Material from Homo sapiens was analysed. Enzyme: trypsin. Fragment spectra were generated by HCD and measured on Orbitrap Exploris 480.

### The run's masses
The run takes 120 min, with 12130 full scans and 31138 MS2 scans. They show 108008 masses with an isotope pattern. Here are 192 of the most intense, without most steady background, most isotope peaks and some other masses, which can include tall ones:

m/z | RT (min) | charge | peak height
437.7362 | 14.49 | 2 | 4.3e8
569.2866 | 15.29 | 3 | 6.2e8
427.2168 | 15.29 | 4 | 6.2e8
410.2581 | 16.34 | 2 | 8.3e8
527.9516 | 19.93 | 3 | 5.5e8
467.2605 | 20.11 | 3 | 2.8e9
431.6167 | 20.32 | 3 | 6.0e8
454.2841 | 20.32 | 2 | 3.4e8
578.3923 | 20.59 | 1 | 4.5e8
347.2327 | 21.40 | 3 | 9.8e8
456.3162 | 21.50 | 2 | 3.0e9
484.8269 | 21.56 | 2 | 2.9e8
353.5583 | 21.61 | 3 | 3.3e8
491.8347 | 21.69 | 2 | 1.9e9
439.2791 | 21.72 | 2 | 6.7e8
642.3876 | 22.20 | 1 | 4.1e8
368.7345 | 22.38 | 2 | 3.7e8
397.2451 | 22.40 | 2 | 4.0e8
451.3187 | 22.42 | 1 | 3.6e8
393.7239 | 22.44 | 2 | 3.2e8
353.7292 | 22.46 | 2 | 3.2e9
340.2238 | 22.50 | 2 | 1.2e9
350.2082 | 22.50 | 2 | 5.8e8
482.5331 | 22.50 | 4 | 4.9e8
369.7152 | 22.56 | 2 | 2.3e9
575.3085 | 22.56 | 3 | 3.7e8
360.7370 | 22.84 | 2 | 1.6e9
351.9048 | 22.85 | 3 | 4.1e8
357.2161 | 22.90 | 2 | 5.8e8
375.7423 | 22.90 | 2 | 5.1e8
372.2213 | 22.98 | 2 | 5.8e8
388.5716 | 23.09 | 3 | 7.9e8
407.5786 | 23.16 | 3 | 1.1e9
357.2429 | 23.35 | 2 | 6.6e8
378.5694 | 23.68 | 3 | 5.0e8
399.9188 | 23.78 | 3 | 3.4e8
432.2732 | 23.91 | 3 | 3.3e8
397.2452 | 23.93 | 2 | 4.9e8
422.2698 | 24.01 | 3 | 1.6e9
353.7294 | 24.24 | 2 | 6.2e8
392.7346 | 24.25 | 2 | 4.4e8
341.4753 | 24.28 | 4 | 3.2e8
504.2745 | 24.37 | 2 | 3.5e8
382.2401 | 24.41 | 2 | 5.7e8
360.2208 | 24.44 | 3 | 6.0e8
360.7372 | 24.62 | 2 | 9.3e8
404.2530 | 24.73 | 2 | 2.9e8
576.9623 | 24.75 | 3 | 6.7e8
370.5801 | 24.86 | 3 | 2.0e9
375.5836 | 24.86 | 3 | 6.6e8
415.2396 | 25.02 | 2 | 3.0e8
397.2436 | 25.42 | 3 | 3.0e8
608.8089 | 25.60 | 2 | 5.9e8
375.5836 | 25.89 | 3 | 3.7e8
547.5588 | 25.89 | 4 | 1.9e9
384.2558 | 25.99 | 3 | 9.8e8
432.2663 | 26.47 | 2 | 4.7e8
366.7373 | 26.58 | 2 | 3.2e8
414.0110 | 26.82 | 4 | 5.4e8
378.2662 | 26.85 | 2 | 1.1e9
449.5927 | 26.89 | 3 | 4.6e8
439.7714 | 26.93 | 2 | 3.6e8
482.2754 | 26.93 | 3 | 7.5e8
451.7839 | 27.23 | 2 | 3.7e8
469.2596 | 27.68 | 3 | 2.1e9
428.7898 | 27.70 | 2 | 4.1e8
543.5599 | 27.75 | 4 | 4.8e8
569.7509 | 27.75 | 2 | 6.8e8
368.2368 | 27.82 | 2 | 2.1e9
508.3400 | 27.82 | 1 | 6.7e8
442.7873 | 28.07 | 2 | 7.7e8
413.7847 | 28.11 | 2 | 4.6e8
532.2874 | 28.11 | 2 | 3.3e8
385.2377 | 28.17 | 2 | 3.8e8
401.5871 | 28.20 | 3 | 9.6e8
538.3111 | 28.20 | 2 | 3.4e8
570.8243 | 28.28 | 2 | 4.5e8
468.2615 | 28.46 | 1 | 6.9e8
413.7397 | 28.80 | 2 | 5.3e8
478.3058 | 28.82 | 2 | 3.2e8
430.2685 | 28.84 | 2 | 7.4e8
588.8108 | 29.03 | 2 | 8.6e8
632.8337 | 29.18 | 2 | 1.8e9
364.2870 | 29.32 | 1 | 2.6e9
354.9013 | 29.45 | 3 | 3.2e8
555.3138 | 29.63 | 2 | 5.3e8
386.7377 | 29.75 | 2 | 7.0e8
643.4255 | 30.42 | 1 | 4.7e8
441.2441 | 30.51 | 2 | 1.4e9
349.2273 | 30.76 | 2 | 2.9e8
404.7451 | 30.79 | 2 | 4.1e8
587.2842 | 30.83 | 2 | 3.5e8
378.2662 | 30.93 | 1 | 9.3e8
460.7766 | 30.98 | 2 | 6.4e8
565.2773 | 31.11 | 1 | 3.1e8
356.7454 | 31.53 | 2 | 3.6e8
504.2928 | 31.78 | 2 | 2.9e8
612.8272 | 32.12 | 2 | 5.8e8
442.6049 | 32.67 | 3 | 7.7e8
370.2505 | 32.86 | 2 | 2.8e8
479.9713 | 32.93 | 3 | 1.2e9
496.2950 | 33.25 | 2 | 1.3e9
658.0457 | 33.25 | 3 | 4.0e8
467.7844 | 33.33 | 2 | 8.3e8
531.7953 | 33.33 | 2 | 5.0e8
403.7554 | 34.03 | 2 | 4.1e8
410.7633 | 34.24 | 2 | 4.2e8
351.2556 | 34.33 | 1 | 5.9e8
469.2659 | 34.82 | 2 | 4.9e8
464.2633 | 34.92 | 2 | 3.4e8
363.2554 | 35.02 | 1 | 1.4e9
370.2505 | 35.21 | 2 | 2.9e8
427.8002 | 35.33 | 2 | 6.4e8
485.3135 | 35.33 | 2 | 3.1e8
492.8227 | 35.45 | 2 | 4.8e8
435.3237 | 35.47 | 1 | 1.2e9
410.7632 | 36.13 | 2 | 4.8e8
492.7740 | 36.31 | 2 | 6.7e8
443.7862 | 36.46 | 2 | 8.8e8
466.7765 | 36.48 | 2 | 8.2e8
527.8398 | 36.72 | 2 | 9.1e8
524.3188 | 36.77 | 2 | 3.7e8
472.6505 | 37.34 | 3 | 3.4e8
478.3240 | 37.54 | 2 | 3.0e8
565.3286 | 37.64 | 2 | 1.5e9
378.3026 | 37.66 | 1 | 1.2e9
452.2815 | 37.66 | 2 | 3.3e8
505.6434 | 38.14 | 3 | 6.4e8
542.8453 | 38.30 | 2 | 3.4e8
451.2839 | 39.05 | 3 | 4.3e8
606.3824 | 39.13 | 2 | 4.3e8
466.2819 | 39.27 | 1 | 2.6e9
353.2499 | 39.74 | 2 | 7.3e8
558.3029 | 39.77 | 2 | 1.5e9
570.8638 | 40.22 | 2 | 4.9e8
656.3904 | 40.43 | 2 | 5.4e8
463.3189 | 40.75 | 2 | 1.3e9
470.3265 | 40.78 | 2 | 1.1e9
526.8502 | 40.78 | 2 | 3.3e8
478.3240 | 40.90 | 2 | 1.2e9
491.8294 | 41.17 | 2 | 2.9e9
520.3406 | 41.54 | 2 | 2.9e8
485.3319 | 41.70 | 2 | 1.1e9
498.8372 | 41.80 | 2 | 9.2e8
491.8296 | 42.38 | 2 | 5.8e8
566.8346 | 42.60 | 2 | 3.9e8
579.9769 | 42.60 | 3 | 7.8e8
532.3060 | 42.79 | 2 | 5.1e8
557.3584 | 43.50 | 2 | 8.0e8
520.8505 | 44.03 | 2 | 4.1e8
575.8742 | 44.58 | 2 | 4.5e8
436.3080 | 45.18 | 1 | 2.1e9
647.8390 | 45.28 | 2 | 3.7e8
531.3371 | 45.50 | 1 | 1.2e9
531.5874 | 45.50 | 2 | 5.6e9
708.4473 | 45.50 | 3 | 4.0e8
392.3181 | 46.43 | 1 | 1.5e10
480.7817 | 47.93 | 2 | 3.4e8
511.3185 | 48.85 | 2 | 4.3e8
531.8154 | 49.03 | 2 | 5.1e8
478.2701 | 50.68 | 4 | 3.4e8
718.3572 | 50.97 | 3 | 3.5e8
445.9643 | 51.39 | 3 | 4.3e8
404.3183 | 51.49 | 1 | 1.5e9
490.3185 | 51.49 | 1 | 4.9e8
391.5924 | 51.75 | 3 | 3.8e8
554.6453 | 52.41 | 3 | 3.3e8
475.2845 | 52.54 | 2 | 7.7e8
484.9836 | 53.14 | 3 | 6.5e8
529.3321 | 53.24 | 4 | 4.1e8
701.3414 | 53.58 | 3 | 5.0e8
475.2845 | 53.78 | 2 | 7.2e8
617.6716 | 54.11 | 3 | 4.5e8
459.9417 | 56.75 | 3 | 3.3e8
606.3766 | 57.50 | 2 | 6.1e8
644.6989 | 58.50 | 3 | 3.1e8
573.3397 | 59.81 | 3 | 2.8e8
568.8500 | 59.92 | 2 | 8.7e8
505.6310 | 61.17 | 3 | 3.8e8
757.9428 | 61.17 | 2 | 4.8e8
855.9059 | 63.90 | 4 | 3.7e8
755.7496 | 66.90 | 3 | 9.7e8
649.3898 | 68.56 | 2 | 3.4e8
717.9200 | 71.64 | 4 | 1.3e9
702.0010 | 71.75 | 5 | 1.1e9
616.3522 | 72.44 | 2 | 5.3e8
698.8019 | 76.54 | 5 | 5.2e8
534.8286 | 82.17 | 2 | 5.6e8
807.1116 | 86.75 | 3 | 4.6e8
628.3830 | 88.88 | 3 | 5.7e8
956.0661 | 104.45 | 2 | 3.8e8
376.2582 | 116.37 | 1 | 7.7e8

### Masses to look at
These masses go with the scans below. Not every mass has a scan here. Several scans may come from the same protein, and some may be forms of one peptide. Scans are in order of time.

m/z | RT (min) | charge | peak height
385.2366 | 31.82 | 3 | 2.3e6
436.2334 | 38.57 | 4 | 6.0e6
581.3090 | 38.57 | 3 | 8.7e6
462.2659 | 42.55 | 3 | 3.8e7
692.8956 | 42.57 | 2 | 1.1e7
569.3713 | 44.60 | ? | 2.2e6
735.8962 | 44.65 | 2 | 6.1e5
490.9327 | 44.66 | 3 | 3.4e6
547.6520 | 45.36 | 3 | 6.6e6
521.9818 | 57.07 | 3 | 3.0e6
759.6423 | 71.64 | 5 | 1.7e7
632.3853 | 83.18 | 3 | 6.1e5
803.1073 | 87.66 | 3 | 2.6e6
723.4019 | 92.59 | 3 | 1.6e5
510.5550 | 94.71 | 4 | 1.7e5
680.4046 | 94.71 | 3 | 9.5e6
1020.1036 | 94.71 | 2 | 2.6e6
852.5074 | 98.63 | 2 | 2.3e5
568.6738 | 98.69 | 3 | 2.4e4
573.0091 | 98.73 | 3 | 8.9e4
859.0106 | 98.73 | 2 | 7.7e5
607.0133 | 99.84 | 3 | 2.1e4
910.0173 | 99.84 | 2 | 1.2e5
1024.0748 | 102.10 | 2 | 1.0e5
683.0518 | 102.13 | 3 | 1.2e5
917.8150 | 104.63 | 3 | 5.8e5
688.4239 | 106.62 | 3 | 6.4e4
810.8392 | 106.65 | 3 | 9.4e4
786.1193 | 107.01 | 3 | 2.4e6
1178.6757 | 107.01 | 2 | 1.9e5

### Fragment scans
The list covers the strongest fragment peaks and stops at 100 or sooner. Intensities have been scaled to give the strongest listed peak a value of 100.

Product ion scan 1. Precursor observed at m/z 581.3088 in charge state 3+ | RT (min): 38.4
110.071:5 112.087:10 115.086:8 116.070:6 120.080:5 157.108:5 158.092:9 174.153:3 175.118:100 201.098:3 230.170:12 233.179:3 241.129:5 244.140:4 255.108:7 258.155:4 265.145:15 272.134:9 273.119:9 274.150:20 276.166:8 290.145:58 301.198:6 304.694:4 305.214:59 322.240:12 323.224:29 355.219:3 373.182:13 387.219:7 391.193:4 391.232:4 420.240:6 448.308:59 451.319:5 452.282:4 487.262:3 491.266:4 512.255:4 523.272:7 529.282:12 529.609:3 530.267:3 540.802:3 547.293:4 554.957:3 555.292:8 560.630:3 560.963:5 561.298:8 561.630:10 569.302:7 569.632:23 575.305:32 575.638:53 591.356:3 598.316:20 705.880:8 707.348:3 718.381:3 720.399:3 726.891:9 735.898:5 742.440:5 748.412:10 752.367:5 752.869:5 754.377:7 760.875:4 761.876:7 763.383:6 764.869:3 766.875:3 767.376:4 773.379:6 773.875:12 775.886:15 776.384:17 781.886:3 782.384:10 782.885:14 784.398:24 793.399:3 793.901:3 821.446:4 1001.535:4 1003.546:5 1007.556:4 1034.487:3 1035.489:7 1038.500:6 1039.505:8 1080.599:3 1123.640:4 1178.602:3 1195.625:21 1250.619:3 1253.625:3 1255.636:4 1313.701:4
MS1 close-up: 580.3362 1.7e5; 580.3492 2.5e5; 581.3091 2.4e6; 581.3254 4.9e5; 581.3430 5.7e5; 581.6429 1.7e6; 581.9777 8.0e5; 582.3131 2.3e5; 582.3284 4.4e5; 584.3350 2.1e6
Marked peaks:
  175.12 y1 +R
  290.15 y2 +D
  547.29 y4 +TR
  274.15 y4^2
  452.28 b1 +[TMTpro]-F
  304.69 b2^2 +R
  1080.60 b6
  540.80 b6^2
  1195.63 b7 +D
  598.32 b7^2
  726.89 b9^2 +TR
  784.40 b10^2 +D
  157.11 y1-H2O
  158.09 y1-NH3
  272.13 y2-H2O
  273.12 y2-NH3
  529.28 y4-H2O
  530.27 y4-NH3
  265.15 y4-H2O^2
  591.36 b2-NH3
  720.40 b3-NH3
  821.45 b4-NH3
  1178.60 b7-NH3
  718.38 b9-NH3^2
  775.89 b10-NH3^2
  575.31 p-H2O^3
  575.64 p-NH3^3
  258.16 int(TR)
  373.18 int(DTR)
  112.09 imm R-NH3
  120.08 imm F
  305.21 tag ion
  776.38 b10-NH3^2 13C
Peptide: [TMTpro]-FRETLEDTRDR (98%)
Protein: Apolipoprotein B-100 (APOB, P04114)

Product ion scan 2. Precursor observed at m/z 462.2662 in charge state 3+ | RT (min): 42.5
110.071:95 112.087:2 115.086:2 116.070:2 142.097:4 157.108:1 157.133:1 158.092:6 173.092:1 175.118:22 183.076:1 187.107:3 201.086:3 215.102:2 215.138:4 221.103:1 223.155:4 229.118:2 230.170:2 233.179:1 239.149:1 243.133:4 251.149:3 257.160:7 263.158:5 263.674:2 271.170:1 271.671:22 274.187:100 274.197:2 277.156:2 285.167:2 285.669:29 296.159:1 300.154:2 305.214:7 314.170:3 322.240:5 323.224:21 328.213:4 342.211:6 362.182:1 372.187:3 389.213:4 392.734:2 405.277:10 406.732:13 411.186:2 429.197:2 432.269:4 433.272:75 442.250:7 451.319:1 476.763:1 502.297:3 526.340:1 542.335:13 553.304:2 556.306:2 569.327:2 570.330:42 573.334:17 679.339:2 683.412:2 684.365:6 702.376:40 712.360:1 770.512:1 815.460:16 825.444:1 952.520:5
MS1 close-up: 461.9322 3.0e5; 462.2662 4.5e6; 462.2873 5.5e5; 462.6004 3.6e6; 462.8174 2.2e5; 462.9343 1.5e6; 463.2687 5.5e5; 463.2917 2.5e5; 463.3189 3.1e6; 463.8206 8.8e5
Marked peaks:
  175.12 y1 +R
  274.19 y2 +V
  389.21 y3 +D
  502.30 y4 +I
  573.33 y5 +A
  702.38 y6 +E
  815.46 y7 +I
  952.52 y8 +H
  476.76 y8^2
  433.27 b1 +[TMTpro]-Q
  570.33 b2 +H
  285.67 b2^2
  683.41 b3 +I
  342.21 b3^2
  406.73 b4^2 +E
  442.25 b5^2 +A
  556.31 b7^2 +ID
  157.11 y1-H2O
  158.09 y1-NH3
  257.16 y2-NH3
  372.19 y3-NH3
  684.37 y6-H2O
  553.30 b2-NH3
  277.16 b2-NH3^2
  405.28 a1
  542.34 a2
  173.09 int(EA-CO)
  183.08 int(EA-H2O)
  187.11 int(DV-CO)
  201.09 int(EA)
  215.10 int(DV)
  215.14 int(IE-CO)
  223.16 int(HI-CO)
  229.12 int(ID)
  243.13 int(IE)
  251.15 int(HI)
  296.16 int(IEA-H2O)
  300.15 int(AID)
  314.17 int(IEA)
  429.20 int(EAID)
  110.07 imm H
  112.09 imm R-NH3
  305.21 tag ion
Peptide: [TMTpro]-QHIEAIDVR (99%)
Protein: Apolipoprotein B-100 (APOB, P04114)

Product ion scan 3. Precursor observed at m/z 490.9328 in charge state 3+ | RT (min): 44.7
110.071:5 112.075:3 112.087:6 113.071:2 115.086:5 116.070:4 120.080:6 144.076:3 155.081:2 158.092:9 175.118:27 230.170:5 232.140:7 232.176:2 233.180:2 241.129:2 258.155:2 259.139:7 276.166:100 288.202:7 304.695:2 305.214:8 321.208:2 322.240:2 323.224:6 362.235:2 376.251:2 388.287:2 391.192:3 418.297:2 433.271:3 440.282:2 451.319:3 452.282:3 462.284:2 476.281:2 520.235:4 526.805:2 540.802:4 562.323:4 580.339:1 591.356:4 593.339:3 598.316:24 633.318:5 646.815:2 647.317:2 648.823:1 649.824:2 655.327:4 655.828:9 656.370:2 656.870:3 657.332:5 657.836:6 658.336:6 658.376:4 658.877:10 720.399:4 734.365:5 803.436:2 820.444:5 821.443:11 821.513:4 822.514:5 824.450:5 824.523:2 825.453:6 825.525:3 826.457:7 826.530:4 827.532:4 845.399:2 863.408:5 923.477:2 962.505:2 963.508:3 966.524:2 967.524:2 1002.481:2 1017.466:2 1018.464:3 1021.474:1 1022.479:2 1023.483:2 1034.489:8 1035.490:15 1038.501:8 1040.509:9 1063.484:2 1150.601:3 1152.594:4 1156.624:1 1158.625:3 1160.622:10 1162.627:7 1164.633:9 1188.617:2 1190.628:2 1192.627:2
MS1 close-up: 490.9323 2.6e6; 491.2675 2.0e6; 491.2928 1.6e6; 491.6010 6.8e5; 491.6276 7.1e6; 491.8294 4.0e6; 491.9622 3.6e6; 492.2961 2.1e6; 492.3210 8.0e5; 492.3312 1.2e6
Compared with scan 1, this peptide measures about 271.13 Da lighter. Recurring here: that scan's b1, b2^2, b6^2, b7^2 and y1. Moved by the same mass: scan 1's y4 to 276.17 (y2 here).
Marked peaks:
  175.12 y1 +R
  276.17 y2 +T
  391.19 y3 +D
  520.24 y4 +E
  633.32 y5 +L
  734.37 y6 +T
  863.41 y7 +E
  452.28 b1 +[TMTpro]-F
  304.70 b2^2 +R
  476.28 b5^2 +ETL
  540.80 b6^2 +E
  598.32 b7^2 +D
  158.09 y1-NH3
  258.16 y2-H2O
  259.14 y2-NH3
  845.40 y7-H2O
  1002.48 y8-NH3
  591.36 b2-NH3
  720.40 b3-NH3
  821.44 b4-NH3
  112.09 imm R-NH3
  120.08 imm F
  305.21 tag ion
Peptide: [TMTpro]-FRETLEDTR (99%)
Protein: Apolipoprotein B-100 (APOB, P04114)

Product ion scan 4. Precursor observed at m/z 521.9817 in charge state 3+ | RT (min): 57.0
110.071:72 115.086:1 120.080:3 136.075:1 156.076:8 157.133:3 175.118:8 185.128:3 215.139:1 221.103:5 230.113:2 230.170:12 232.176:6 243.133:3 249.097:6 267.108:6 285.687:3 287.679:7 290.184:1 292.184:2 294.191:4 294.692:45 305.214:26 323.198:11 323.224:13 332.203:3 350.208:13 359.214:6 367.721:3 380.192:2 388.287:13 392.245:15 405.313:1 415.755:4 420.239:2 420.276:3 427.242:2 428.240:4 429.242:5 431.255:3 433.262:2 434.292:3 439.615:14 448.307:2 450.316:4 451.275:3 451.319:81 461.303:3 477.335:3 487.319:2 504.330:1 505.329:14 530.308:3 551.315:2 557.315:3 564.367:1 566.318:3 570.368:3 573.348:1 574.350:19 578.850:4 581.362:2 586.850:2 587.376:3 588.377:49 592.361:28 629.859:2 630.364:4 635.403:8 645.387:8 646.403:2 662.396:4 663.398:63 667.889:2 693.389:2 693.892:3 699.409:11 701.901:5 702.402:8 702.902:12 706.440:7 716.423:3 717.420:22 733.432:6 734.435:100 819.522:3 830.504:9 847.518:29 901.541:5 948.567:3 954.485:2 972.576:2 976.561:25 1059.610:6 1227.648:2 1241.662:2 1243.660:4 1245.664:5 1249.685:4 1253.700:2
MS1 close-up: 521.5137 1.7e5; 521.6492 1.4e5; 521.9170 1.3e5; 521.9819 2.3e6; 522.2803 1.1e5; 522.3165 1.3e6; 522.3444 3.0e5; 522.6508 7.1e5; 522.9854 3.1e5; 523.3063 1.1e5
Marked peaks:
  451.32 y1 +K[TMTpro]
  588.38 y2 +H
  294.69 y2^2
  717.42 y3 +E
  359.21 y3^2
  830.50 y4 +L
  415.76 y4^2
  901.54 y5 +A
  451.28 y5^2
  972.58 y6 +A
  1059.61 y7 +S
  530.31 y7^2
  586.85 y8^2 +I
  392.25 b1 +[TMTpro]-S
  505.33 b2 +I
  592.36 b3 +S
  663.40 b4 +A
  734.44 b5 +A
  847.52 b6 +L
  976.56 b7 +E
  557.32 b8^2 +H
  434.29 y1-NH3
  570.37 y2-H2O
  699.41 y3-H2O
  350.21 y3-H2O^2
  487.32 b2-H2O
  574.35 b3-H2O
  645.39 b4-H2O
  716.42 b5-H2O
  477.34 a2
  564.37 a3
  635.40 a4
  706.44 a5
  819.52 a6
  948.57 a7
  157.13 int(AL-CO)
  185.13 int(AL)
  215.14 int(LE-CO)
  230.11 int(SAA)
  243.13 int(LE)
  249.10 int(EH-H2O)
  267.11 int(EH)
  380.19 int(LEH)
  110.07 imm H
  305.21 tag ion
Peptide: [TMTpro]-SISAALEHK[TMTpro] (99%)
Protein: Apolipoprotein B-100 (APOB, P04114)

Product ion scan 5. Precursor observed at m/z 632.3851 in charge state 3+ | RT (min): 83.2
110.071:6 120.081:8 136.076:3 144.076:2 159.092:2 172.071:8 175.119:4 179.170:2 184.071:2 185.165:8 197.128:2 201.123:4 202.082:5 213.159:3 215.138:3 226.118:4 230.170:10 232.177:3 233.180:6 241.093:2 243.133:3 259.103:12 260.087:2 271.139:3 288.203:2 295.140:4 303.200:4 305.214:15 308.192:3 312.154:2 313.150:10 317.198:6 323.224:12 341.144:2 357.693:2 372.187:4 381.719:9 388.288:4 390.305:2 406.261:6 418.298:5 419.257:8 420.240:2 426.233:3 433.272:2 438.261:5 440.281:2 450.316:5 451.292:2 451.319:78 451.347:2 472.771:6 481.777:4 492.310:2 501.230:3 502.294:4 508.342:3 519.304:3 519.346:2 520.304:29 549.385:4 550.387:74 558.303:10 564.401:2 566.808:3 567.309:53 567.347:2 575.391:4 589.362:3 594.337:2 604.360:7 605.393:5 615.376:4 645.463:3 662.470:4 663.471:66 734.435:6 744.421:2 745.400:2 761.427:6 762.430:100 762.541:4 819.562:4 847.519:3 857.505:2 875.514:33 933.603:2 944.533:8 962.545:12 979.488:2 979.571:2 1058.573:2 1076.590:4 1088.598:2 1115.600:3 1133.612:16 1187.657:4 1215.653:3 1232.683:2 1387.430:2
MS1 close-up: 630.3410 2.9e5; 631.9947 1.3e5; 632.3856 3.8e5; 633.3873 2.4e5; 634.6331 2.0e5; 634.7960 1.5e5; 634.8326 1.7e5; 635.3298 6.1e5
Marked peaks:
  451.32 y1 +K[TMTpro]
  550.39 y2 +V
  663.47 y3 +I
  762.54 y4 +V
  819.56 y5 +G
  933.60 y6 +N
  419.26 b1 +[TMTpro]-N
  520.30 b2 +T
  762.43 b4 +LE
  875.51 b5 +L
  962.55 b6 +S
  1076.59 b7 +N
  1133.61 b8 +G
  1232.68 b9 +V
  645.46 y3-H2O
  502.29 b2-H2O
  615.38 b3-H2O
  744.42 b4-H2O
  745.40 b4-NH3
  857.51 b5-H2O
  944.53 b6-H2O
  1058.57 b7-H2O
  1115.60 b8-H2O
  1215.65 b9-NH3
  492.31 a2
  605.39 a3
  734.44 a4
  847.52 a5
  144.08 int(NG-CO)
  172.07 int(NG)
  184.07 int(SN-H2O)
  185.17 int(VI-CO)
  197.13 int(TL-H2O)
  201.12 int(LS)
  202.08 int(SN)
  213.16 int(VI)
  215.14 int(TL)
  241.09 int(SNG-H2O)
  243.13 int(LE)
  259.10 int(SNG)
  271.14 int(NGV)
  372.19 int(LSNG)
  305.21 tag ion
Peptide: [TMTpro]-NTLELSNGVIVK[TMTpro] (99%)
Protein: Apolipoprotein B-100 (APOB, P04114)

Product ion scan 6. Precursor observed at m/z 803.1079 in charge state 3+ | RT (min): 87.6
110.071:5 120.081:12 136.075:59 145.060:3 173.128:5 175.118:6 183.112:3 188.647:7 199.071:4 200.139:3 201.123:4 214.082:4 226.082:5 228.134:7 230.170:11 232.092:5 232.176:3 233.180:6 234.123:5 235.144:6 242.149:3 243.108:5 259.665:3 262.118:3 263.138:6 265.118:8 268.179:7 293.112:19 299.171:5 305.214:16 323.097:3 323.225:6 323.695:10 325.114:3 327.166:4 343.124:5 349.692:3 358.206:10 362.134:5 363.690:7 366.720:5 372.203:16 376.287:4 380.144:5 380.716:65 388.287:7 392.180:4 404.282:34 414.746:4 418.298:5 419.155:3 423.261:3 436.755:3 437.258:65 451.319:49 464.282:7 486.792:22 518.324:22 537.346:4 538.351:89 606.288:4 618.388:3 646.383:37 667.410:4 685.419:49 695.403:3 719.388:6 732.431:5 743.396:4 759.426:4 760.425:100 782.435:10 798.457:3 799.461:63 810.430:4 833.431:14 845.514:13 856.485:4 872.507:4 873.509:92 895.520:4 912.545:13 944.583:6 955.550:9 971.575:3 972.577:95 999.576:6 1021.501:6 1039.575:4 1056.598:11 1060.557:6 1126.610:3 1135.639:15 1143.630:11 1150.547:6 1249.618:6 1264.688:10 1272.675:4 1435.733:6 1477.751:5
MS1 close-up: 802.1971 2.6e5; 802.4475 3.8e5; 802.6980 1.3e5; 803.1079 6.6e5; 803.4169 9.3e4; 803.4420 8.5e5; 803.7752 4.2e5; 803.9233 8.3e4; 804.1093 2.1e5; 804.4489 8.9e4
Marked peaks:
  451.32 y1 +K[TMTpro]
  538.35 y2 +S
  685.42 y3 +F
  799.46 y4 +N
  912.55 y5 +L
  999.58 y6 +S
  1056.60 y7 +G
  1143.63 y8 +S
  1272.68 y9 +E
  1435.73 y10 +Y
  404.28 b1 +[TMTpro]-V
  518.32 b2 +N
  646.38 b3 +Q
  760.43 b4 +N
  873.51 b5 +L
  972.58 b6 +V
  1135.64 b7 +Y
  1264.69 b8 +E
  667.41 y3-H2O
  782.44 y4-NH3
  895.52 y5-NH3
  1039.58 y7-NH3
  1126.61 y8-NH3
  743.40 b4-NH3
  856.49 b5-NH3
  955.55 b6-NH3
  1477.75 b11-H2O
  376.29 a1
  618.39 a3
  732.43 a4
  845.51 a5
  944.58 a6
  145.06 int(SG)
  173.13 int(SL-CO)
  183.11 int(SL-H2O)
  200.14 int(NL-CO)
  201.12 int(SL)
  214.08 int(SGS-H2O)
  228.13 int(NL)
  232.09 int(SGS)
  234.12 int(NF-CO)
  235.14 int(VY-CO)
  243.11 int(NQ)
  262.12 int(NF)
  263.14 int(VY)
  265.12 int(YE-CO)
  293.11 int(YE)
  362.13 int(YES-H2O)
  380.14 int(YES)
  392.18 int(VYE)
  120.08 imm F
  136.08 imm Y
  305.21 tag ion
Peptide: [TMTpro]-VNQNLVYESGSLNFSK[TMTpro] (99%)
Protein: Apolipoprotein B-100 (APOB, P04114)

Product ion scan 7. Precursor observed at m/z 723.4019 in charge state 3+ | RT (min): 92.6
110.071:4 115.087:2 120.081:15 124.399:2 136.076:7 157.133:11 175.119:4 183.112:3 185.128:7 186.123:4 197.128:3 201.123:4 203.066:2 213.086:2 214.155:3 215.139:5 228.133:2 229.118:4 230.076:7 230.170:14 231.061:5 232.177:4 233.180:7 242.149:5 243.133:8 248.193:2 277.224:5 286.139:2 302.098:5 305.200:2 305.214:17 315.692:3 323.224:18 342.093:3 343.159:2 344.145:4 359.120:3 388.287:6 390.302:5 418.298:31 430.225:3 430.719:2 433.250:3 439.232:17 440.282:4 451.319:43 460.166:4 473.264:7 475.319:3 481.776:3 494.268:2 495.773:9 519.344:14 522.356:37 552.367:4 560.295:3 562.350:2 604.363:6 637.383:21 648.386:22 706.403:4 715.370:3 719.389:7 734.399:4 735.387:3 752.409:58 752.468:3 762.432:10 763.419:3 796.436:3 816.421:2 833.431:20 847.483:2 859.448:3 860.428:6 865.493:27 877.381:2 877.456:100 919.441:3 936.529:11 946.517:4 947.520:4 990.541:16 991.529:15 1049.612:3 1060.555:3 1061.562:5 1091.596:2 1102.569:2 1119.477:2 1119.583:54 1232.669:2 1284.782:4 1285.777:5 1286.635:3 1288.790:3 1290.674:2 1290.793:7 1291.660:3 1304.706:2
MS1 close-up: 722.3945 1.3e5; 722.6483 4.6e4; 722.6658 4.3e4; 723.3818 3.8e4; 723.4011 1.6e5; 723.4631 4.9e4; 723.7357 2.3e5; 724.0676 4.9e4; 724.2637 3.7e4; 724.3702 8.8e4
Marked peaks:
  451.32 y1 +K[TMTpro]
  522.36 y2 +A
  637.38 y3 +D
  752.41 y4 +D
  865.49 y5 +L
  433.25 y5^2
  936.53 y6 +A
  1049.61 y7 +I
  418.30 b1 +[TMTpro]-I
  519.34 b2 +T
  648.39 b3 +E
  762.43 b4 +N
  877.46 b5 +D
  990.54 b6 +I
  1119.58 b7 +Q[Deamidated]
  1232.67 b8 +I
  734.40 y4-H2O
  735.39 y4-NH3
  847.48 y5-H2O
  816.42 y12-H2O^2
  859.45 b5-H2O
  860.43 b5-NH3
  390.30 a1
  157.13 int(IA-CO)
  185.13 int(IA)
  201.12 int(DI-CO)
  203.07 int(DD-CO)
  215.14 int(IQ[Deamidated]-CO)
  229.12 int(DI)
  230.08 int(ND)
  231.06 int(DD)
  243.13 int(IQ[Deamidated])
  302.10 int(DDA)
  343.16 int(NDI)
  344.15 int(LDD)
  359.12 int(END)
  460.17 int(TEND)
  305.21 tag ion
Peptide: [TMTpro]-ITENDIQ[Deamidated]IALDDAK[TMTpro] (99%)
Protein: Apolipoprotein B-100 (APOB, P04114)

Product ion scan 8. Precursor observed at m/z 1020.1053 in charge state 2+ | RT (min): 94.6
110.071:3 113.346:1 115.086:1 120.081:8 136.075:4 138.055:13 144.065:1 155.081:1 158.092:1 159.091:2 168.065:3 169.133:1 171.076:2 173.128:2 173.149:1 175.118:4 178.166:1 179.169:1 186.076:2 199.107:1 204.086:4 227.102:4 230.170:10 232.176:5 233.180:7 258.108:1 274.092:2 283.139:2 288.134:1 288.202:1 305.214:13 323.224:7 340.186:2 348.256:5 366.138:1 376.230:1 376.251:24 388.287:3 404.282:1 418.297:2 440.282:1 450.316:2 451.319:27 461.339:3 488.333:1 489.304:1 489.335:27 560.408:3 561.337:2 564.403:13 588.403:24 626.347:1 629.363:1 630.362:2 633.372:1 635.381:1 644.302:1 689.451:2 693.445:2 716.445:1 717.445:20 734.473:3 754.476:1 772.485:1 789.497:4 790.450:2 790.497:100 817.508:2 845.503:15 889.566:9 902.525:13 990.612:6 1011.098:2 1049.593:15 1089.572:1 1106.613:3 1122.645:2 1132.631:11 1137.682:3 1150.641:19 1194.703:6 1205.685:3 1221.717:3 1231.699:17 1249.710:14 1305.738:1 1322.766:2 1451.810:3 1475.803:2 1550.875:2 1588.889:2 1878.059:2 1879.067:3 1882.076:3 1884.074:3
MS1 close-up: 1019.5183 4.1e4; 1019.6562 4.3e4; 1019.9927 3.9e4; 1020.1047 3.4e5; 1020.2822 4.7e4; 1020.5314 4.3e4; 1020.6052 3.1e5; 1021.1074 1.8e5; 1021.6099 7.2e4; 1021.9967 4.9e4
Marked peaks:
  451.32 y1 +K[TMTpro]
  564.40 y2 +I
  693.45 y3 +E
  790.50 y4 +P
  889.57 y5 +V
  990.61 y6 +T
  1137.68 y7 +F
  1194.70 y8 +G
  1322.77 y9 +Q
  1451.81 y10 +E
  1550.88 y11 +V
  376.25 b1 +[TMTpro]-A
  489.34 b2 +L
  588.40 b3 +V
  717.45 b4 +E
  845.50 b5 +Q
  902.53 b6 +G
  1049.59 b7 +F
  1150.64 b8 +T
  1249.71 b9 +V
  1475.80 b11 +PE
  1588.89 b12 +I
  772.49 y4-H2O
  1305.74 y9-NH3
  1132.63 b8-H2O
  1231.70 b9-H2O
  348.26 a1
  461.34 a2
  560.41 a3
  689.45 a4
  817.51 a5
  1122.65 a8
  1221.72 a9
  1011.10 p-H2O^2
  199.11 int(PE-CO)
  227.10 int(PE)
  258.11 int(EQ)
  340.19 int(PEI)
  120.08 imm F
  305.21 tag ion
Peptide: [TMTpro]-ALVEQGFTVPEIK[TMTpro] (99%)
Protein: Apolipoprotein B-100 (APOB, P04114)

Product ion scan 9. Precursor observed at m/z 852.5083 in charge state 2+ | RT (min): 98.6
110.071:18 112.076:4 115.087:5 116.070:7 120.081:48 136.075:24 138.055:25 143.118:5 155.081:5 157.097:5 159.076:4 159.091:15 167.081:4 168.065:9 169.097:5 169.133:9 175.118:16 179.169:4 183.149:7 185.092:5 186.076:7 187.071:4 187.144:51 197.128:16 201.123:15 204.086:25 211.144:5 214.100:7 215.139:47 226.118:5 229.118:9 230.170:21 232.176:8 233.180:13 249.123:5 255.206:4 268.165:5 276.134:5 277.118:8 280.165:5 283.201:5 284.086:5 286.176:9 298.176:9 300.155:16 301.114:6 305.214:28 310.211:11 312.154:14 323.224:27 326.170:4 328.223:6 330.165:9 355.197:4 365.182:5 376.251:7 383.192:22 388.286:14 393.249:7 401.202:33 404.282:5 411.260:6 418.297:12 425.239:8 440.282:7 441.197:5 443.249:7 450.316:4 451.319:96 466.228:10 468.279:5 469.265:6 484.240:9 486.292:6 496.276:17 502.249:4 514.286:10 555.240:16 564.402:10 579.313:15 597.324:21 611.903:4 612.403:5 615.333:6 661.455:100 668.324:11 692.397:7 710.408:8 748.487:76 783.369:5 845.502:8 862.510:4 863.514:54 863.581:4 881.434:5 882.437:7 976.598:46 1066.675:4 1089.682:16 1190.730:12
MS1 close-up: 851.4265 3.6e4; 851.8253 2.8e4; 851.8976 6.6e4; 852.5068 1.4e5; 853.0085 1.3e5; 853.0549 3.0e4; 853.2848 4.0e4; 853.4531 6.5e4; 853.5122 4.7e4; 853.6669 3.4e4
Marked peaks:
  451.32 y1 +K[TMTpro]
  564.40 y2 +I
  661.46 y3 +P
  748.49 y4 +S
  863.51 y5 +D
  976.60 y6 +L
  1089.68 y7 +L
  1190.73 y8 +T
  215.14 b2 +TL
  286.18 b3 +A
  401.20 b4 +D
  514.29 b5 +L
  615.33 b6 +T
  845.50 y5-H2O
  197.13 b2-H2O
  268.17 b3-H2O
  383.19 b4-H2O
  496.28 b5-H2O
  597.32 b6-H2O
  710.41 b7-H2O
  187.14 a2
  486.29 a5
  157.10 int(SP-CO)
  159.08 int(AD-CO)
  167.08 int(SP-H2O)
  183.15 int(PI-CO)
  185.09 int(SP)
  187.07 int(AD)
  201.12 int(DL-CO)
  211.14 int(PI)
  229.12 int(DL)
  280.17 int(SPI-H2O)
  298.18 int(SPI)
  300.16 int(LAD)
  310.21 int(LTL-H2O)
  312.15 int(DLT-H2O)
  328.22 int(LTL)
  330.17 int(DLT)
  443.25 int(DLTL)
  305.21 tag ion
Peptide: TLADLTLLDSPIK[TMTpro] (99%)
Protein: Apolipoprotein B-100 (APOB, P04114)

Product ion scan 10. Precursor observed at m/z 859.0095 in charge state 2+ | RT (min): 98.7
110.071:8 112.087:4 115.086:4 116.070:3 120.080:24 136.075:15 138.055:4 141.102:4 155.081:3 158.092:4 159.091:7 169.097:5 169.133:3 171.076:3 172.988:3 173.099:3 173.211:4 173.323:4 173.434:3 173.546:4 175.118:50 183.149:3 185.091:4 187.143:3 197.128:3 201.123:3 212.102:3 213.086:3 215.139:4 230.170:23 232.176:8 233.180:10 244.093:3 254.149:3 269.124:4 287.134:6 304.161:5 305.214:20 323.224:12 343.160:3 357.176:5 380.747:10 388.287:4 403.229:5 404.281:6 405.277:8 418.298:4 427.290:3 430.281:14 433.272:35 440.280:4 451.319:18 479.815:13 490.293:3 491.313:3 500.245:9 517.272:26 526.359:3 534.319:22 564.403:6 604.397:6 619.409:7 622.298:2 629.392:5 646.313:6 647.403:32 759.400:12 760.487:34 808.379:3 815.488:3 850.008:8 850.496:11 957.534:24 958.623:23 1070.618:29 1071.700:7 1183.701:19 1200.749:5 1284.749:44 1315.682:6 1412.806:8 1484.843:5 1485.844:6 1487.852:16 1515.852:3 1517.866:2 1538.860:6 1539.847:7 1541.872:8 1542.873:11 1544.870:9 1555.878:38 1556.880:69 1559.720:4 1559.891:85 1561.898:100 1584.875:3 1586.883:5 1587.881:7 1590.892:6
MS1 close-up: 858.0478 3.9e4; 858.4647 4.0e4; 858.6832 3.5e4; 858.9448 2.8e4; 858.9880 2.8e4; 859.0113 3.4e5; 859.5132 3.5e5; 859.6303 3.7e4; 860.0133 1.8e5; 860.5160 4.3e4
Marked peaks:
  175.12 y1 +R
  304.16 y2 +Q[Deamidated]
  403.23 y3 +V
  517.27 y4 +N
  646.31 y5 +E
  759.40 y6 +L
  957.53 y8 +VV
  1070.62 y9 +I
  1183.70 y10 +I
  1284.75 y11 +T
  433.27 b1 +[TMTpro]-Q
  534.32 b2 +T
  647.40 b3 +I
  760.49 b4 +I
  958.62 b6 +VV
  1071.70 b7 +L
  1200.75 b8 +E
  158.09 y1-NH3
  287.13 y2-NH3
  500.25 y4-NH3
  629.39 b3-H2O
  405.28 a1
  619.41 a3
  850.01 p-H2O^2
  850.50 p-NH3^2
  343.16 int(ENV)
  357.18 int(LEN)
  427.29 int(TIIV)
  112.09 imm R-NH3
  305.21 tag ion
Peptide: [TMTpro]-QTIIVVLENVQ[Deamidated]R (99%)
Protein: Apolipoprotein B-100 (APOB, P04114)

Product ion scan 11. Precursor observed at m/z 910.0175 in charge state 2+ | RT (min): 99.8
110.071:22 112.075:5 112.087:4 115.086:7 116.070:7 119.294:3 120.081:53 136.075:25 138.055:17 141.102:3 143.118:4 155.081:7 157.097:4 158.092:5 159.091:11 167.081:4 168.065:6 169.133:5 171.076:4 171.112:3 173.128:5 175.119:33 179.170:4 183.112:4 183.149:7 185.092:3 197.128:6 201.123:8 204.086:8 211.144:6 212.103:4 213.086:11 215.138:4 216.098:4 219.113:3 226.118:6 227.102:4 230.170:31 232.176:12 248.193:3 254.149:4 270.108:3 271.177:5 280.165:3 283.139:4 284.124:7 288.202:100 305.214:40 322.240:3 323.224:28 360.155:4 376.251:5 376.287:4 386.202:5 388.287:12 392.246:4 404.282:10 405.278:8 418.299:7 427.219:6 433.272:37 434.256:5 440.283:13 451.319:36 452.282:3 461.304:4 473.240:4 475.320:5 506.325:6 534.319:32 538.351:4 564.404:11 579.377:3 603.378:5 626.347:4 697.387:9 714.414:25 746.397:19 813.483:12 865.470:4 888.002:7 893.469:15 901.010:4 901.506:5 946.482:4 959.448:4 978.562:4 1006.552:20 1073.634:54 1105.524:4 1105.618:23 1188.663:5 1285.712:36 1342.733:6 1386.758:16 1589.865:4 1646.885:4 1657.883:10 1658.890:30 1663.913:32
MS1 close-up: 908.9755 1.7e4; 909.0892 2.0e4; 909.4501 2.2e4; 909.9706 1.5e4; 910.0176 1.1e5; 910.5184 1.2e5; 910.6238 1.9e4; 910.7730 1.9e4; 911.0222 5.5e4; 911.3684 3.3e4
Marked peaks:
  175.12 y1 +R
  288.20 y2 +L
  714.41 y6
  813.48 y7 +V
  1073.63 y9 +FI
  1188.66 y10 +D
  1285.71 y11 +P
  1386.76 y12 +T
  433.27 b1 +[TMTpro]-Q
  534.32 b2 +T
  746.40 b4 +PD
  893.47 b5 +F
  1006.55 b6 +I
  1105.62 b7 +V
  158.09 y1-NH3
  271.18 y2-NH3
  386.20 y3-NH3
  697.39 y6-NH3
  405.28 a1
  506.33 a2
  603.38 a3
  865.47 a5
  978.56 a6
  901.01 p-H2O^2
  901.51 p-NH3^2
  169.13 int(VP-CO)
  183.15 int(PL-CO)
  185.09 int(PD-CO)
  197.13 int(VP)
  211.14 int(PL)
  213.09 int(PD)
  215.14 int(LT)
  360.16 int(PDF)
  427.22 int(PLTD)
  473.24 int(PDFI)
  112.09 imm R-NH3
  120.08 imm F
  305.21 tag ion
Peptide: [TMTpro]-QTPDFIVPLTDLR (99%)
Protein: Apolipoprotein B-100 (APOB, P04114)

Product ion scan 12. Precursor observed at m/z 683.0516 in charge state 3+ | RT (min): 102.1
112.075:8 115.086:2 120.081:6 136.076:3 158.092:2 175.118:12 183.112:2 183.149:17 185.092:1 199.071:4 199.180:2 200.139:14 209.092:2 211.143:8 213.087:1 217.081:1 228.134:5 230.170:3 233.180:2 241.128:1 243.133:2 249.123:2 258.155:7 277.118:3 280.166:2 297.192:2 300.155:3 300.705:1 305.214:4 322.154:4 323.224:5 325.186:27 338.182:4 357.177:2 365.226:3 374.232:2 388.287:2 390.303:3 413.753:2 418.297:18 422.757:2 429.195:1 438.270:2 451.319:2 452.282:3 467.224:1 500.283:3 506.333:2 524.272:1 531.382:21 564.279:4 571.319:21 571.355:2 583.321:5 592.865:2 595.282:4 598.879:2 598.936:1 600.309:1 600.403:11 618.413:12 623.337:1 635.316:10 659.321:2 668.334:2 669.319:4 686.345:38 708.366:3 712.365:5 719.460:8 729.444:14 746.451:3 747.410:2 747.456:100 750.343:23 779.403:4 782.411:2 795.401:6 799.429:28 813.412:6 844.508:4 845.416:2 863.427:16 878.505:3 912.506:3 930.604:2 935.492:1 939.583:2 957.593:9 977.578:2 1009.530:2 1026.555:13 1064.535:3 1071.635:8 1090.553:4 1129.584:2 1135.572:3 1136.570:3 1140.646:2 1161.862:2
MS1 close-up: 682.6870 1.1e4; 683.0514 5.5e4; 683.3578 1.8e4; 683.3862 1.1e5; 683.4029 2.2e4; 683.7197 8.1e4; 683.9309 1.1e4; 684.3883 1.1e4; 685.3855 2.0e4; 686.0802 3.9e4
Marked peaks:
  175.12 y1 +R
  322.15 y2 +M[Oxidation]
  564.28 y4 +LE
  635.32 y5 +A
  750.34 y6 +D
  863.43 y7 +I
  1090.55 y9 +NI
  418.30 b1 +[TMTpro]-L
  531.38 b2 +L
  618.41 b3 +S
  747.46 b4 +E
  844.51 b5 +P
  957.59 b6 +I
  1071.64 b7 +N
  158.09 y1-NH3
  258.16 y2-CH4SO
  500.28 y4-CH4SO
  571.32 y5-CH4SO
  686.35 y6-CH4SO
  799.43 y7-CH4SO
  845.42 y7-H2O
  1026.56 y9-CH4SO
  600.40 b3-H2O
  729.44 b4-H2O
  939.58 b6-H2O
  390.30 a1
  719.46 a4
  183.15 int(PI-CO)
  199.07 int(SE-H2O)
  200.14 int(IN-CO)
  211.14 int(PI)
  217.08 int(SE)
  228.13 int(IN)
  243.13 int(LE)
  300.16 int(IDA)
  325.19 int(PIN)
  429.20 int(DALE)
  438.27 int(PINI)
  305.21 tag ion
Peptide: [TMTpro]-LLSEPINIIDALEM[Oxidation]R (99%)
Protein: Apolipoprotein B-100 (APOB, P04114)

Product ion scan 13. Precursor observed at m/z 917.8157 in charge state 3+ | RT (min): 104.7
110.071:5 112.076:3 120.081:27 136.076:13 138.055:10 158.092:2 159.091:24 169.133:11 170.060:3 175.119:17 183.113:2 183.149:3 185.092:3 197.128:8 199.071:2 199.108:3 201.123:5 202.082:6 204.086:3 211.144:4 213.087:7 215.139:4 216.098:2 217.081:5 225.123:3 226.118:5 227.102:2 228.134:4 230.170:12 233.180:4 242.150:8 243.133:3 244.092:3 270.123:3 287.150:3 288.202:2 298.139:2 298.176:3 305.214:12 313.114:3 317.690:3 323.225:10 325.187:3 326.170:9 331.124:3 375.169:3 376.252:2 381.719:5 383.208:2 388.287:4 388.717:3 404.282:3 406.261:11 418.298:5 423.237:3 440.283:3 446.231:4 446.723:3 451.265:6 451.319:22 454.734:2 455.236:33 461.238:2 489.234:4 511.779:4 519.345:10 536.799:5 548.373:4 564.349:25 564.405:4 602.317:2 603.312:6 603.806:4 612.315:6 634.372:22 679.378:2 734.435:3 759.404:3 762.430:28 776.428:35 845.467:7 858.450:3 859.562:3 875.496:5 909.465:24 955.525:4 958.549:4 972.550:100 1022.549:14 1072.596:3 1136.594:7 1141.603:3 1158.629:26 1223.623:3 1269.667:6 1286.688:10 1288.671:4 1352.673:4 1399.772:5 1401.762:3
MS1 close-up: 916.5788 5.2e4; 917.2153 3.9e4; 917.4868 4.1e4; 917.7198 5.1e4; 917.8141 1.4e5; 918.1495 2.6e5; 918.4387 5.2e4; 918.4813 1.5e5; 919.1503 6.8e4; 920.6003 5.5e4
Marked peaks:
  175.12 y1 +R
  288.20 y2 +L
  451.27 y3 +Y
  564.35 y4 +I
  679.38 y5 +D
  776.43 y6 +P
  388.72 y6^2
  875.50 y7 +V
  972.55 y8 +P
  1158.63 y9 +W
  1286.69 y10 +Q
  1399.77 y11 +L
  406.26 b1 +[TMTpro]-T
  519.35 b2 +I
  634.37 b3 +D
  762.43 b4 +Q
  909.47 b5 +M[Oxidation]
  1022.55 b6 +L
  1136.59 b7 +N
  1223.62 b8 +S
  1352.67 b9 +E
  158.09 y1-NH3
  759.40 y6-NH3
  955.53 y8-NH3
  1141.60 y9-NH3
  1269.67 y10-NH3
  845.47 b5-CH4SO
  958.55 b6-CH4SO
  1072.60 b7-CH4SO
  1288.67 b9-CH4SO
  734.44 a4
  169.13 int(PV-CO)
  185.09 int(PD-CO)
  197.13 int(PV)
  199.07 int(SE-H2O)
  202.08 int(NS)
  213.09 int(PD)
  215.14 int(EL-CO)
  216.10 int(DQ-CO)
  217.08 int(SE)
  225.12 int(EL-H2O)
  228.13 int(LN)
  242.15 int(LQ)
  243.13 int(EL)
  244.09 int(DQ)
  313.11 int(NSE-H2O)
  326.17 int(PDI)
  331.12 int(NSE)
  375.17 int(M[Oxidation]LN)
  383.21 int(WPV)
  489.23 int(PDIY)
  602.32 int(PDIYL)
  136.08 imm Y
  159.09 imm W
  305.21 tag ion
Peptide: [TMTpro]-TIDQM[Oxidation]LNSELQWPVPDIYLR (99%)
Protein: Apolipoprotein B-100 (APOB, P04114)

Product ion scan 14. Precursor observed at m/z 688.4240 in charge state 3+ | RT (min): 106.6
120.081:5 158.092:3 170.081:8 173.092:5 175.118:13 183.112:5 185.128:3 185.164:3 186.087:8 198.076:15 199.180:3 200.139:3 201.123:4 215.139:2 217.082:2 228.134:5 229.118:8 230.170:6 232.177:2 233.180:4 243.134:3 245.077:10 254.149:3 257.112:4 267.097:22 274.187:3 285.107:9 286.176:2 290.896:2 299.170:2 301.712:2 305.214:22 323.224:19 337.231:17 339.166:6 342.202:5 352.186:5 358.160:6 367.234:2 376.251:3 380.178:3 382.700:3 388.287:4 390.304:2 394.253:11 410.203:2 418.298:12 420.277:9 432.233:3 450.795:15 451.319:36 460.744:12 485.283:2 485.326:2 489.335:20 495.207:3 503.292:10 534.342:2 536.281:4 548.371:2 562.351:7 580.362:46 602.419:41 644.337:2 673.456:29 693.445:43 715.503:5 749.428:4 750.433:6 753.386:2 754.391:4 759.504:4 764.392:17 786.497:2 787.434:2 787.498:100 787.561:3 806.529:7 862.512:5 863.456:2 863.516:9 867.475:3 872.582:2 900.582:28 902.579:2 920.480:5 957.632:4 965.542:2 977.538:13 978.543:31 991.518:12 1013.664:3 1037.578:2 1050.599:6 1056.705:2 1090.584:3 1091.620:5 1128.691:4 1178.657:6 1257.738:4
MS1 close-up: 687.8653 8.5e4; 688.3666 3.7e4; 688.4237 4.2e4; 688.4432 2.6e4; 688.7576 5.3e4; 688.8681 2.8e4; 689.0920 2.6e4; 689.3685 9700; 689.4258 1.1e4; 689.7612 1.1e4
Marked peaks:
  451.32 y1 +K[TMTpro]
  580.36 y2 +E
  693.45 y3 +I
  806.53 y4 +I
  1050.60 y6 +DE
  418.30 b1 +[TMTpro]-I
  489.34 b2 +A
  602.42 b3 +I
  673.46 b4 +A
  787.50 b5 +N
  900.58 b6 +I
  1013.66 b7 +I
  1128.69 b8 +D
  1257.74 b9 +E
  562.35 y2-H2O
  390.30 a1
  759.50 a5
  872.58 a6
  158.09 int(AN-CO)
  185.13 int(AI)
  186.09 int(AN)
  200.14 int(NI-CO)
  201.12 int(ID-CO)
  215.14 int(EI-CO)
  217.08 int(DE-CO)
  228.13 int(NI)
  229.12 int(ID)
  243.13 int(EI)
  245.08 int(DE)
  299.17 int(IAN)
  342.20 int(IID)
  358.16 int(IDE)
  305.21 tag ion
Peptide: [TMTpro]-IAIANIIDEIIEK[TMTpro] (99%)
Protein: Apolipoprotein B-100 (APOB, P04114)

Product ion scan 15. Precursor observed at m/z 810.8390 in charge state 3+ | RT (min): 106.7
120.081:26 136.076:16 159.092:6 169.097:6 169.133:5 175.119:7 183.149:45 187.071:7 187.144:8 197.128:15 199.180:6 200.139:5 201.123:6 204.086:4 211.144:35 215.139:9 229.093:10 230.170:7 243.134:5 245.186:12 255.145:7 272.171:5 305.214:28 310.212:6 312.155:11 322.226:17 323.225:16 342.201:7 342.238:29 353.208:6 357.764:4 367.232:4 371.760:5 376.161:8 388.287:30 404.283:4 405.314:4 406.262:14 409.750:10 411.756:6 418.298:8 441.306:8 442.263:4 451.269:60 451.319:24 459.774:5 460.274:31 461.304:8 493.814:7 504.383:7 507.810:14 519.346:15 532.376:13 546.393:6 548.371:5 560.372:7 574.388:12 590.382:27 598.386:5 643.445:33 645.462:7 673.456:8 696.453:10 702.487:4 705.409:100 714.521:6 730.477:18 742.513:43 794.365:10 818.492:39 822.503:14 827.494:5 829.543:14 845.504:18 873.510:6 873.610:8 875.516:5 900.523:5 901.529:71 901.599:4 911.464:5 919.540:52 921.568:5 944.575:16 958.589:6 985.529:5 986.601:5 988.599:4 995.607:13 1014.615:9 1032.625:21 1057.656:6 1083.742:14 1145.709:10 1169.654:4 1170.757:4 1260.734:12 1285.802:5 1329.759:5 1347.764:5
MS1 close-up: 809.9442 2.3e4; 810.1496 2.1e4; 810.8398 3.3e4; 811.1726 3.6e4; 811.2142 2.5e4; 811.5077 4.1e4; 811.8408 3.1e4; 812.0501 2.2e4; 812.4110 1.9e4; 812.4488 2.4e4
Marked peaks:
  245.19 y2 +LL
  342.24 y3 +P
  441.31 y4 +V
  873.61 y5 +K[TMTpro]
  1083.74 y7 +PI
  1285.80 y9 +DS
  406.26 b1 +[TMTpro]-T
  519.35 b2 +L
  590.38 b3 +A
  705.41 b4 +D
  818.49 b5 +L
  919.54 b6 +T
  1032.63 b7 +L
  1145.71 b8 +L
  1260.73 b9 +D
  1347.76 b10 +S
  995.61 b13^2 +PIK[TMTpro]
  901.53 b6-H2O
  1014.62 b7-H2O
  1329.76 b10-H2O
  986.60 b13-H2O^2
  310.21 int(VPL)
  342.20 int(LLD)
  643.45 int(PIK[TMTpro])
  645.46 int(IK[TMTpro]V)
  730.48 int(SPIK[TMTpro])
  742.51 int(PIK[TMTpro]V)
  305.21 tag ion
Peptide: [TMTpro]-TLADLTLLDSPIK[TMTpro]VPLL (99%)
Protein: Apolipoprotein B-100 (APOB, P04114)

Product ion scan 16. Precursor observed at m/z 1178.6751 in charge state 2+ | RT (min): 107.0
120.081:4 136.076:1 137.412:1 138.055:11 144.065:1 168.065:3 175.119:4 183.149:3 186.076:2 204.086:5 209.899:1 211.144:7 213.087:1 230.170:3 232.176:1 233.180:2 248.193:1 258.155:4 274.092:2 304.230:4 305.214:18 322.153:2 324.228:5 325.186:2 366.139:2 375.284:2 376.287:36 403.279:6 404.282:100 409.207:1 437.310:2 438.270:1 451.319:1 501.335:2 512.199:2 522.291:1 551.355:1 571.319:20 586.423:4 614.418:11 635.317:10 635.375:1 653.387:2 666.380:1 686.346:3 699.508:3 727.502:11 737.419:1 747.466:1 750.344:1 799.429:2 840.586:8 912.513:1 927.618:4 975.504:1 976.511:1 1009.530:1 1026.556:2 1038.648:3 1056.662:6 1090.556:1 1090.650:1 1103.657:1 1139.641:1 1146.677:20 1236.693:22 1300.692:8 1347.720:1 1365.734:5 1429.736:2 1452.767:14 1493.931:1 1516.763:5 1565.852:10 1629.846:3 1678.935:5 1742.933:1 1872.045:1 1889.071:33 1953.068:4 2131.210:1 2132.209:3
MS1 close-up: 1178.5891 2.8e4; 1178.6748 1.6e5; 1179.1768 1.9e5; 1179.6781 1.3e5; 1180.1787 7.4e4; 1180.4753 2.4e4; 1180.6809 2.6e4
Against scan 12, the neutral mass is about 309.20 Da heavier. Recurring here: scan 12's y1, y2, y5, y6 and y9. Moved by the same mass: scan 12's b1 to 727.50 (b4 here), b2 to 840.59 (b5 here), b3 to 927.62 (b6 here), b4 to 1056.66 (b7 here).
Marked peaks:
  175.12 y1 +R
  322.15 y2 +M[Oxidation]
  635.32 y5 +ALE
  750.34 y6 +D
  976.51 y8 +II
  1090.56 y9 +N
  1300.69 y11 +PI
  1429.74 y12 +E
  1516.76 y13 +S
  1629.85 y14 +L
  1742.93 y15 +L
  1953.07 y17 +PL
  404.28 b1 +[TMTpro]-V
  501.34 b2 +P
  614.42 b3 +L
  727.50 b4 +L
  840.59 b5 +L
  927.62 b6 +S
  1056.66 b7 +E
  1493.93 b11
  258.16 y2-CH4SO
  571.32 y5-CH4SO
  686.35 y6-CH4SO
  799.43 y7-CH4SO
  912.51 y8-CH4SO
  1026.56 y9-CH4SO
  1139.64 y10-CH4SO
  1236.69 y11-CH4SO
  1365.73 y12-CH4SO
  1452.77 y13-CH4SO
  1565.85 y14-CH4SO
  1678.94 y15-CH4SO
  1889.07 y17-CH4SO
  1038.65 b7-H2O
  376.29 a1
  586.42 a3
  699.51 a4
  1146.68 p-CH4SO^2
  183.15 int(PL-CO)
  211.14 int(PL)
  324.23 int(PLL)
  325.19 int(PIN)
  437.31 int(PLLL)
  438.27 int(PINI)
  551.36 int(PINII)
  653.39 int(PLLLSE)
  666.38 int(PINIID)
  305.21 tag ion
Peptide: [TMTpro]-VPLLLSEPINIIDALEM[Oxidation]R (99%)
Protein: Apolipoprotein B-100 (APOB, P04114)

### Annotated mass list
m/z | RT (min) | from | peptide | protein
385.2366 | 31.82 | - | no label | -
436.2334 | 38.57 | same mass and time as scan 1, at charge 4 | [TMTpro]-FRETLEDTRDR | APOB
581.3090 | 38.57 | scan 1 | [TMTpro]-FRETLEDTRDR | APOB
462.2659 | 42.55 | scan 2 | [TMTpro]-QHIEAIDVR | APOB
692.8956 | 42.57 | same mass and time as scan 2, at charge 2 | [TMTpro]-QHIEAIDVR | APOB
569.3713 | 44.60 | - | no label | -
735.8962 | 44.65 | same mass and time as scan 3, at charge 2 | [TMTpro]-FRETLEDTR | APOB
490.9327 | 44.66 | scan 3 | [TMTpro]-FRETLEDTR | APOB
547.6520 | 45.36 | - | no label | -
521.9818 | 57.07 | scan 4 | [TMTpro]-SISAALEHK[TMTpro] | APOB
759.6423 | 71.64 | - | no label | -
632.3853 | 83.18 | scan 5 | [TMTpro]-NTLELSNGVIVK[TMTpro] | APOB
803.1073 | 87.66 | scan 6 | [TMTpro]-VNQNLVYESGSLNFSK[TMTpro] | APOB
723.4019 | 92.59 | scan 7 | [TMTpro]-ITENDIQ[Deamidated]IALDDAK[TMTpro] | APOB
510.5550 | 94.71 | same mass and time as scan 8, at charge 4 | [TMTpro]-ALVEQGFTVPEIK[TMTpro] | APOB
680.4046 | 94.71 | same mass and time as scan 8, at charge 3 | [TMTpro]-ALVEQGFTVPEIK[TMTpro] | APOB
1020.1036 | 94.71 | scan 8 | [TMTpro]-ALVEQGFTVPEIK[TMTpro] | APOB
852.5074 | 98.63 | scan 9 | TLADLTLLDSPIK[TMTpro] | APOB
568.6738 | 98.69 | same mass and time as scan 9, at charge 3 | TLADLTLLDSPIK[TMTpro] | APOB
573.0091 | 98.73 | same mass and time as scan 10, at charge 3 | [TMTpro]-QTIIVVLENVQ[Deamidated]R | APOB
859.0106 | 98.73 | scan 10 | [TMTpro]-QTIIVVLENVQ[Deamidated]R | APOB
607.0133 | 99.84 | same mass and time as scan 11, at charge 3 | [TMTpro]-QTPDFIVPLTDLR | APOB
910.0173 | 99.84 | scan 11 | [TMTpro]-QTPDFIVPLTDLR | APOB
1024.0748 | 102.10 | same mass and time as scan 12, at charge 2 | [TMTpro]-LLSEPINIIDALEM[Oxidation]R | APOB
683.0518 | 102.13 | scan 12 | [TMTpro]-LLSEPINIIDALEM[Oxidation]R | APOB
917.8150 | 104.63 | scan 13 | [TMTpro]-TIDQM[Oxidation]LNSELQWPVPDIYLR | APOB
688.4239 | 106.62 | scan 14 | [TMTpro]-IAIANIIDEIIEK[TMTpro] | APOB
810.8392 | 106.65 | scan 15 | [TMTpro]-TLADLTLLDSPIK[TMTpro]VPLL | APOB
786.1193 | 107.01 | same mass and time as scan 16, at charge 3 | [TMTpro]-VPLLLSEPINIIDALEM[Oxidation]R | APOB
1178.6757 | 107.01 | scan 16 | [TMTpro]-VPLLLSEPINIIDALEM[Oxidation]R | APOB

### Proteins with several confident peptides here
- Scans 1, 2, 3, 4, 5, 6, 7, 8, 9, 10, 11, 12, 13, 14, 15 and 16: 16 peptides of Apolipoprotein B-100 (APOB, P04114). These scans cover residues 1959-1967, 2013-2043, 2086-2097, 2151-2164, 2196-2208, 2287-2295, 2512-2522, 2579-2591, 2613-2625, 2675-2694, 2865-2876 and 2970-2985 of its 4563 residues.